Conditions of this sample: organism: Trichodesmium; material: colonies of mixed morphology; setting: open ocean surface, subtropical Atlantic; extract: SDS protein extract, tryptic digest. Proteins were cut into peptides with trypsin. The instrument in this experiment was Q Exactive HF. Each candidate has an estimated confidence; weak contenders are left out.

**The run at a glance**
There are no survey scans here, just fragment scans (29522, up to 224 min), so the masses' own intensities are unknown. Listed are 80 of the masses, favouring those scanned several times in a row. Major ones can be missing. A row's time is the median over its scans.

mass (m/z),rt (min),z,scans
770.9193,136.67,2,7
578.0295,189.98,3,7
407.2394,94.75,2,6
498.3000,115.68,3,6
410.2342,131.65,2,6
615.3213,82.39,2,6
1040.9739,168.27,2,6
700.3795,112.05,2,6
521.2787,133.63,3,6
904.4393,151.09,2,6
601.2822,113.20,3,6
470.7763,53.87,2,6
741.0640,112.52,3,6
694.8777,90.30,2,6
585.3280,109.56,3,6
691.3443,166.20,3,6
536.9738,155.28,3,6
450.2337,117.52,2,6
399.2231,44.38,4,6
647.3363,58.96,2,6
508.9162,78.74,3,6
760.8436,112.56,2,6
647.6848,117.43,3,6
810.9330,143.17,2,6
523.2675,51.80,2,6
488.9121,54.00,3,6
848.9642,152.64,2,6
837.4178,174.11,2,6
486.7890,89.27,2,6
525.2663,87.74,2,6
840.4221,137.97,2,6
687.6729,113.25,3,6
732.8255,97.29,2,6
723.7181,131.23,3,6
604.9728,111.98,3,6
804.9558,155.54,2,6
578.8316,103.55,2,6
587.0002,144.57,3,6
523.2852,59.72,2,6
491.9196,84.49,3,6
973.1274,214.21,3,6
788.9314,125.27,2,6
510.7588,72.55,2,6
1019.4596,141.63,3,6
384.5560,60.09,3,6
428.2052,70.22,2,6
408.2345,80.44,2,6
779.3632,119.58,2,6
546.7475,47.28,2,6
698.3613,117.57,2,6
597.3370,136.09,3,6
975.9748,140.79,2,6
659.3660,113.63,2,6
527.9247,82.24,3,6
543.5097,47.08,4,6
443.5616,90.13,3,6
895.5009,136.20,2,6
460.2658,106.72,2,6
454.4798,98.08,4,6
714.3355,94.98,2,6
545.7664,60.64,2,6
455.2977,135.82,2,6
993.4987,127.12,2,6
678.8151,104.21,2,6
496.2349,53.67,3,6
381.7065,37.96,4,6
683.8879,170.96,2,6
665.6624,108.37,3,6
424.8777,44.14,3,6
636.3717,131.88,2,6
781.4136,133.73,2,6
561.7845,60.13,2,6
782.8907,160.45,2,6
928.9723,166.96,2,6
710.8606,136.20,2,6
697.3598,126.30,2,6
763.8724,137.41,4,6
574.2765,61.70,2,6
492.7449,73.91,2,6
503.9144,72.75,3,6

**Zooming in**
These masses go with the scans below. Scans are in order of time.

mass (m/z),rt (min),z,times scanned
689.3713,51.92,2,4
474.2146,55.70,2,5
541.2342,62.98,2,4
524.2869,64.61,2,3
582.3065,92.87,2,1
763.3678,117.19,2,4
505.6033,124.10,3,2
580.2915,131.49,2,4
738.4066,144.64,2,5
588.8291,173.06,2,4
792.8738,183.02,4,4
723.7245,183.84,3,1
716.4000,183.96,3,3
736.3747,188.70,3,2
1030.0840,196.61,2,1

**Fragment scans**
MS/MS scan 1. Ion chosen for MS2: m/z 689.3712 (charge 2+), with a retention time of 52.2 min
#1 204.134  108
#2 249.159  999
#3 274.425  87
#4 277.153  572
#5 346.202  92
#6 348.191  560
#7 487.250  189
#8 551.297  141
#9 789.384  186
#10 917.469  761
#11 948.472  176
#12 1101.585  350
Best candidate: YIAIKE(+57.02)EQAQK (unlikely, 35%); or YIAIKEE(+57.02)QAQK (unlikely, 30%); or YIAIKEEQAQK(+57.02) (unlikely, 5%)
What each peak is for the first candidate: 346.202 [y3], 789.384 [y6], 917.469 [y7], 1101.585 [y9], 551.297 [y9 2+], 277.153 [b2], 348.191 [b3], 249.159 [a2]

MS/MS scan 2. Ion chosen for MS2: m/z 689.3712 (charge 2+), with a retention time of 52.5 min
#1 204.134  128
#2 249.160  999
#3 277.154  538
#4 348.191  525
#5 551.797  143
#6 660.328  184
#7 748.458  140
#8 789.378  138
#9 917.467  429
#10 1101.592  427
Best candidate: YIAIKEE(+57.02)QAQK (possible, 45%); or YIAIKEEQAQK(+57.02) (unlikely, 25%)
What each peak is for the first candidate: 660.328 [y5], 789.378 [y6], 917.467 [y7], 1101.592 [y9], 277.154 [b2], 348.191 [b3], 249.160 [a2]

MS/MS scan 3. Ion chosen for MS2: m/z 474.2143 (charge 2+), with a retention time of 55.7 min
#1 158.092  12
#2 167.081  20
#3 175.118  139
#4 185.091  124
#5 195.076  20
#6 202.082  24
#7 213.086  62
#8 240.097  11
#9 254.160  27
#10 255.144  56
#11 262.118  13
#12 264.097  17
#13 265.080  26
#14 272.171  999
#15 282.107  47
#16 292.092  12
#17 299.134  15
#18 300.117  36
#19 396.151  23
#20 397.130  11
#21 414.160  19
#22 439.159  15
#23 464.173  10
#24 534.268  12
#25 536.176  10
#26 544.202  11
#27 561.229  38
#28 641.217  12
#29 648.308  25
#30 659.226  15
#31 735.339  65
Best candidate: DPSNFDPR (confident, 99%)
What each peak is: 175.118 [y1], 272.171 [y2], 534.268 [y4], 648.308 [y5], 735.339 [y6], 213.086 [b2], 300.117 [b3], 414.160 [b4], 561.229 [b5], 158.092 [y1-NH3], 254.160 [y2-H2O], 255.144 [y2-NH3], 195.076 [b2-H2O], 282.107 [b3-H2O], 396.151 [b4-H2O], 397.130 [b4-NH3], 544.202 [b5-NH3], 659.226 [b6-NH3], 185.091 [a2], 202.082 [internal SN], 262.118 [internal NF], 299.134 [internal PSN], 464.173 [internal SNFD]

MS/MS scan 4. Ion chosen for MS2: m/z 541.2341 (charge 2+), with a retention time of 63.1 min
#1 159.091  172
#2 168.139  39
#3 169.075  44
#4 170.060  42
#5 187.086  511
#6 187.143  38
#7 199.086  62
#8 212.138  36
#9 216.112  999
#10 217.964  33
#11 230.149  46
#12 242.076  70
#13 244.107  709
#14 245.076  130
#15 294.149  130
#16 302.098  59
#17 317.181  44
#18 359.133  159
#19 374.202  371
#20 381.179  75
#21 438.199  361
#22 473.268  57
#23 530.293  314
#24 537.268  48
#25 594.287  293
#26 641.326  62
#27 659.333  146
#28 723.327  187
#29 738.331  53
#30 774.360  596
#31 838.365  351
Best candidate: GWDEGVGSM(+15.99)K (confident, 99%)
What each peak is: 294.149 [y2], 381.179 [y3], 438.199 [y4], 537.268 [y5], 594.287 [y6], 723.327 [y7], 838.365 [y8], 244.107 [b2], 359.133 [b3], 230.149 [y2-CH4SO], 317.181 [y3-CH4SO], 374.202 [y4-CH4SO], 473.268 [y5-CH4SO], 530.293 [y6-CH4SO], 659.333 [y7-CH4SO], 774.360 [y8-CH4SO], 216.112 [a2], 245.076 [internal DE], 302.098 [internal DEG], 159.091 [imm W]

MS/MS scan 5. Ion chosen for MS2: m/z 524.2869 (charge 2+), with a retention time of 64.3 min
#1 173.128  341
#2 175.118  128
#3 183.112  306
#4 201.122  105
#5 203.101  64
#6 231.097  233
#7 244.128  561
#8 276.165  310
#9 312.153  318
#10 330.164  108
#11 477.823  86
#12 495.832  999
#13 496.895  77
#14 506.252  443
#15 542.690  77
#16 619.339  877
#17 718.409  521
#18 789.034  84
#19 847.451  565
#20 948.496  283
Best candidate: VTEVLTETR (confident, 99%)
What each peak is: 175.118 [y1], 276.165 [y2], 506.252 [y4], 619.339 [y5], 718.409 [y6], 847.451 [y7], 948.496 [y8], 201.122 [b2], 330.164 [b3], 183.112 [b2-H2O], 312.153 [b3-H2O], 173.128 [a2], 203.101 [internal TE-CO], 231.097 [internal TE]

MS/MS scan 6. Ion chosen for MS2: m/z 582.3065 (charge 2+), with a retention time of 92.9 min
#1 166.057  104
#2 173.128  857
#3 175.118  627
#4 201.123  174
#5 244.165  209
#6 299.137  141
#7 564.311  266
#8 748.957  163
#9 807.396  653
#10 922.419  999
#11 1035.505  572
Best candidate: KLDGE(+57.02)LFER (likely, 70%)
What each peak is: 175.118 [y1], 564.311 [y4], 807.396 [y6], 922.419 [y7], 1035.505 [y8]

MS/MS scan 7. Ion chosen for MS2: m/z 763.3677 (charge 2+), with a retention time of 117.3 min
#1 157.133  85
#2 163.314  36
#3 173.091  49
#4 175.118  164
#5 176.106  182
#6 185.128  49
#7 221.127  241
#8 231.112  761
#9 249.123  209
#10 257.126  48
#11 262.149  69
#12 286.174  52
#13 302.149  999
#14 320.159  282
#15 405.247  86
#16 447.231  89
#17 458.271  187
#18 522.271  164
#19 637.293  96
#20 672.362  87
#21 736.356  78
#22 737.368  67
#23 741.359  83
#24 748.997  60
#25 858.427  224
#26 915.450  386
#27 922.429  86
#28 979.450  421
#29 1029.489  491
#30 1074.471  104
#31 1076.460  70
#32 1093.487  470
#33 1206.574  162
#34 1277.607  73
Best candidate: FTALNGGEVDM(+15.99)LSR (confident, 99%)
What each peak is: 175.118 [y1], 262.149 [y2], 522.271 [y4], 637.293 [y5], 736.356 [y6], 922.429 [y8], 979.450 [y9], 1093.487 [y10], 1206.574 [y11], 1277.607 [y12], 249.123 [b2], 320.159 [b3], 458.271 [y4-CH4SO], 672.362 [y6-CH4SO], 858.427 [y8-CH4SO], 915.450 [y9-CH4SO], 1029.489 [y10-CH4SO], 1076.460 [y10-NH3], 231.112 [b2-H2O], 302.149 [b3-H2O], 221.127 [a2], 157.133 [internal AL-CO], 173.091 [internal TA], 185.128 [internal AL], 286.174 [internal TAL]

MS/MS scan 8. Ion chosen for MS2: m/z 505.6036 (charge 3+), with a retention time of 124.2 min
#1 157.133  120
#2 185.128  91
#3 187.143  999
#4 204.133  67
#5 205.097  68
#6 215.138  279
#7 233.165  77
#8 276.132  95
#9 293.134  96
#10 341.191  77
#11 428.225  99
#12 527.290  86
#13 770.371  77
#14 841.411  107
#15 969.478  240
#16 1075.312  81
Best candidate: TIALFGAADQVSHGK (confident, 99%)
What each peak is: 204.133 [y2], 341.191 [y3], 428.225 [y4], 527.290 [y5], 770.371 [y7], 841.411 [y8], 969.478 [y10], 215.138 [b2], 187.143 [a2], 157.133 [internal IA-CO], 185.128 [internal IA], 205.097 [internal FG], 276.132 [internal FGA]

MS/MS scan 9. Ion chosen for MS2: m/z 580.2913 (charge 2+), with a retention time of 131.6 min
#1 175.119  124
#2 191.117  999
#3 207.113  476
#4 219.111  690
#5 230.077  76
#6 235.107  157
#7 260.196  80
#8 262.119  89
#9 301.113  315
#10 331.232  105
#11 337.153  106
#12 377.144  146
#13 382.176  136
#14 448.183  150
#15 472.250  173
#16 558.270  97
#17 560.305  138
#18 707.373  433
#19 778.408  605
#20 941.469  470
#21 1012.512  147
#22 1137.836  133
Best candidate: FAYAFNDAIK (confident, 99%)
What each peak is: 260.196 [y2], 331.232 [y3], 560.305 [y5], 707.373 [y6], 778.408 [y7], 941.469 [y8], 1012.512 [y9], 219.111 [b2], 382.176 [b3], 191.117 [a2], 207.113 [internal AY-CO], 230.077 [internal ND], 235.107 [internal AY], 262.119 [internal FN], 301.113 [internal NDA], 377.144 [internal FND], 448.183 [internal AFND]

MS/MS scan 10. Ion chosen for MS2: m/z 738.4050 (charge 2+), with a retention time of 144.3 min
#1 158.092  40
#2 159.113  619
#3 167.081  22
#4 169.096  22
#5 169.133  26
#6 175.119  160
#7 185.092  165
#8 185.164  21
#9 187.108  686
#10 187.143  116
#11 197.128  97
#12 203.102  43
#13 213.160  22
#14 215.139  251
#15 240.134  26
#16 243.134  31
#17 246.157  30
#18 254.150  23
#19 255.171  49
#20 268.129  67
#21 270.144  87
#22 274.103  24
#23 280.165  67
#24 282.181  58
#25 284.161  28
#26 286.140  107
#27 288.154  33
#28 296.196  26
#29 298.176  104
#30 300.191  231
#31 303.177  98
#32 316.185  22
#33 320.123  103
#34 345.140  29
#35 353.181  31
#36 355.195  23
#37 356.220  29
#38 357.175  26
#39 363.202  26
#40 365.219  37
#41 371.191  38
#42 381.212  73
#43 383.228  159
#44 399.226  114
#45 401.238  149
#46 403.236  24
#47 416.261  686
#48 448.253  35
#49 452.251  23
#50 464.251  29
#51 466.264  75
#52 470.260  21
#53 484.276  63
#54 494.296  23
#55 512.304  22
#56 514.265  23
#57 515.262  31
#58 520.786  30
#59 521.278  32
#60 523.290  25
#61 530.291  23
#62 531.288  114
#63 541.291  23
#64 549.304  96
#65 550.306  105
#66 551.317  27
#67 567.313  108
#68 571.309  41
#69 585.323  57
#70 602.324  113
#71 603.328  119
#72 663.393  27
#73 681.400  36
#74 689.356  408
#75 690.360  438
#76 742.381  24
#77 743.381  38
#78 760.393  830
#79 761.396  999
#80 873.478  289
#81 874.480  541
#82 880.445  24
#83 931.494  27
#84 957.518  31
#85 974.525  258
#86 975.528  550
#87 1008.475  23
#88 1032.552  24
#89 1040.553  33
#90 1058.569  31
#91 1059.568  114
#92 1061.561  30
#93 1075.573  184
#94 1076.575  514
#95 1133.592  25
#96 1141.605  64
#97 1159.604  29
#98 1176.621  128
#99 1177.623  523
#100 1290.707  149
Best candidate: not identified

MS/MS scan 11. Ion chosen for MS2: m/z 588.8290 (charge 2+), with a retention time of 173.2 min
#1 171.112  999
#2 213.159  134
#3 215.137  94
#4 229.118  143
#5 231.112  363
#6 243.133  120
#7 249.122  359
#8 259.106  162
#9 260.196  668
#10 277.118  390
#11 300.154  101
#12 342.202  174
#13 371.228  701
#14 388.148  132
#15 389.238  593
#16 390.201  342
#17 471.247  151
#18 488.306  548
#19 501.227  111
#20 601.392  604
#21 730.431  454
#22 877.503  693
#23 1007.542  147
Best candidate: GLEFELVEIK (confident, 99%)
What each peak is: 260.196 [y2], 389.238 [y3], 488.306 [y4], 601.392 [y5], 730.431 [y6], 877.503 [y7], 171.112 [b2], 300.154 [b3], 371.228 [y3-H2O], 213.159 [internal LV], 215.137 [internal LE-CO], 229.118 [internal VE], 243.133 [internal LE], 249.122 [internal EF-CO], 259.106 [internal EF-H2O], 277.118 [internal EF], 342.202 [internal ELV], 390.201 [internal LEF], 471.247 [internal ELVE]

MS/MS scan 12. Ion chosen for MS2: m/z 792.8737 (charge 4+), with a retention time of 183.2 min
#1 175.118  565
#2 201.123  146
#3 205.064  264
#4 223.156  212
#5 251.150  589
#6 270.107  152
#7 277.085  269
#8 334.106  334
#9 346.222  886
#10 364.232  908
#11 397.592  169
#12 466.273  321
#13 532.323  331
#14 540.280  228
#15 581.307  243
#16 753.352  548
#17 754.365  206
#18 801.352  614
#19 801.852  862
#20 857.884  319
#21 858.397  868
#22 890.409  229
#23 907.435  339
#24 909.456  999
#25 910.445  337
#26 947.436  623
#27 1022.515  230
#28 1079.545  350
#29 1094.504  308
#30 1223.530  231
Best candidate: HIIPAFDDLGM(+15.99)EVIGTGYEFGHGDDYKR (confident, 99%)
What each peak is: 175.118 [y1], 466.273 [y3], 581.307 [y4], 753.352 [y6], 890.409 [y7], 947.436 [y8], 1094.504 [y9], 1223.530 [y10], 801.352 [y14 2+], 857.884 [y15 2+], 907.435 [y16 2+], 251.150 [b2], 364.232 [b3], 532.323 [b5], 909.456 [b8], 1022.515 [b9], 1079.545 [b10], 540.280 [b10 2+], 346.222 [b3-H2O], 223.156 [a2], 205.064 [internal GM(+15.99)], 277.085 [internal M(+15.99)E], 334.106 [internal GM(+15.99)E], 801.852 [y14 2+ isotope]

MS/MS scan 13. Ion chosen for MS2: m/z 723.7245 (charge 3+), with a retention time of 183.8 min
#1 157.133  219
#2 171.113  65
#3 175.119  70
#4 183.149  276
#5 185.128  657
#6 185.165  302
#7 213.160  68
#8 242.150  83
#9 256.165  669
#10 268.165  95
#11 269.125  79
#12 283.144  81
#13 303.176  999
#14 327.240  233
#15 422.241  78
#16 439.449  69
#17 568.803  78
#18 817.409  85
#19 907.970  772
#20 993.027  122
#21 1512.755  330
Best candidate: LAAVPGNIVLSLGEANLPDQR plus a sodium ion in place of a proton (+21.982 Da), site not determined (possible, 40%)
What each peak is: 175.119 [y1], 303.176 [y2], 269.125 [y4 2+], 907.970 [y17 2+], 993.027 [y19 2+], 185.128 [b2], 256.165 [b3], 157.133 [a2], 171.113 [internal AV], 185.165 [internal IV-CO], 213.160 [internal IV], 242.150 [internal AAV], 268.165 [internal AVP]

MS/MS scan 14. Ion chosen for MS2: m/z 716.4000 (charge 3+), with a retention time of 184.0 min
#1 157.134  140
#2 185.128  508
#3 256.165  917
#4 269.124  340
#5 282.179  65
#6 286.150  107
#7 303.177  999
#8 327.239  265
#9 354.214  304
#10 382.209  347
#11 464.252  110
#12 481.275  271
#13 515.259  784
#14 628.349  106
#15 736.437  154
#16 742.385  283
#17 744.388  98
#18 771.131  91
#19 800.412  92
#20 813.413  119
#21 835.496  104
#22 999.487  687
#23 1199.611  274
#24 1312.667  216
Best candidate: LAAVPGNIVLSLGEANLPDQR (confident, 99%)
What each peak is: 303.177 [y2], 515.259 [y4], 628.349 [y5], 742.385 [y6], 813.413 [y7], 999.487 [y9], 1199.611 [y11], 1312.667 [y12], 185.128 [b2], 256.165 [b3], 736.437 [b8], 835.496 [b9], 286.150 [y2-NH3], 157.134 [a2], 269.124 [internal PGN], 382.209 [internal PGNI], 481.275 [internal PGNIV]

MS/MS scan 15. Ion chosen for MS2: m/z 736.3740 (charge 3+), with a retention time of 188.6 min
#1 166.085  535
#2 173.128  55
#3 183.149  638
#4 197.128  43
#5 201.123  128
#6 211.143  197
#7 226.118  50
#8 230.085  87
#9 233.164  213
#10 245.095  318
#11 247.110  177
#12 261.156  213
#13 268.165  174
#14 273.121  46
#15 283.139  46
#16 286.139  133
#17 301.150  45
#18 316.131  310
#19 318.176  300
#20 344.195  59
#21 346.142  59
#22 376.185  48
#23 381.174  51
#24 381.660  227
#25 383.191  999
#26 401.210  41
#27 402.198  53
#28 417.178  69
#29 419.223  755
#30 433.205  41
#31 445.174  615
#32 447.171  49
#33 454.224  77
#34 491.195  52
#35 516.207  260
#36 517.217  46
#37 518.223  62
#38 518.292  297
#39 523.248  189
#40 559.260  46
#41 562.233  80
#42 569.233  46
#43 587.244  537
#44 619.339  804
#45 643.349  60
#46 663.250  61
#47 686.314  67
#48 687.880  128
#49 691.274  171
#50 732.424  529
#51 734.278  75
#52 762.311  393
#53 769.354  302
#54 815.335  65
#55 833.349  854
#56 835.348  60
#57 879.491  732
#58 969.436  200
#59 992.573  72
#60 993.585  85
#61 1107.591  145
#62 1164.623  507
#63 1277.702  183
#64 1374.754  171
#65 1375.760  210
Best candidate: VM(+15.99)PM(+15.99)AEAAPLGDLFITVTGNK (confident, 99%)
What each peak is: 261.156 [y2], 318.176 [y3], 419.223 [y4], 518.292 [y5], 619.339 [y6], 732.424 [y7], 879.491 [y8], 992.573 [y9], 1107.591 [y10], 1164.623 [y11], 1277.702 [y12], 1374.754 [y13], 687.880 [y13 2+], 247.110 [b2], 491.195 [b4], 562.233 [b5], 691.274 [b6], 762.311 [b7], 833.349 [b8], 301.150 [y3-NH3], 401.210 [y4-H2O], 402.198 [y4-NH3], 769.354 [b8-CH4SO], 815.335 [b8-H2O], 173.128 [internal TV-CO], 183.149 [internal PL-CO], 201.123 [internal TV], 211.143 [internal PL], 245.095 [internal M(+15.99)P], 268.165 [internal PLG], 286.139 [internal LGD], 316.131 [internal PM(+15.99)A], 376.185 [internal DLF], 383.191 [internal PLGD], 433.205 [internal GDLF], 445.174 [internal PM(+15.99)AE], 516.207 [internal PM(+15.99)AEA], 587.244 [internal PM(+15.99)AEAA], 1375.760 [y13 isotope]

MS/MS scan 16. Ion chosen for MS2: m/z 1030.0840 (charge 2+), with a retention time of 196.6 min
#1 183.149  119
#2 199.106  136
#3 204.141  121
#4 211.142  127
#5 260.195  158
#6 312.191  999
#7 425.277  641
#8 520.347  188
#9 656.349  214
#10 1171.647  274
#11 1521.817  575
Best candidate: TPLIIGSKEDVALVESFIK (probable, 85%)
What each peak is: 260.195 [y2], 1521.817 [y14], 199.106 [b2], 312.191 [b3], 425.277 [b4], 520.347 [b5-H2O], 183.149 [internal PL-CO], 211.142 [internal PL]

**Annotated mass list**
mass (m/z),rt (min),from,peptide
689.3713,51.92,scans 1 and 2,YIAIKEE(+57.02)QAQK (only a guess)
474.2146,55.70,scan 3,DPSNFDPR
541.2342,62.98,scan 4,GWDEGVGSM(+15.99)K
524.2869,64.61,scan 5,VTEVLTETR
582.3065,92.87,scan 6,KLDGE(+57.02)LFER (uncertain)
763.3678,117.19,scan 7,FTALNGGEVDM(+15.99)LSR
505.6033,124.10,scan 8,TIALFGAADQVSHGK
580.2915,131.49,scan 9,FAYAFNDAIK
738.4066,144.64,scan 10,unknown
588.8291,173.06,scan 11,GLEFELVEIK
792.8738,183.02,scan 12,HIIPAFDDLGM(+15.99)EVIGTGYEFGHGDDYKR
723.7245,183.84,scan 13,"LAAVPGNIVLSLGEANLPDQR, carrying a sodium ion in place of a proton (+21.982 Da) at an undetermined site (only a guess)"
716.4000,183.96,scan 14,LAAVPGNIVLSLGEANLPDQR
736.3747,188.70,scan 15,VM(+15.99)PM(+15.99)AEAAPLGDLFITVTGNK
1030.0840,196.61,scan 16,TPLIIGSKEDVALVESFIK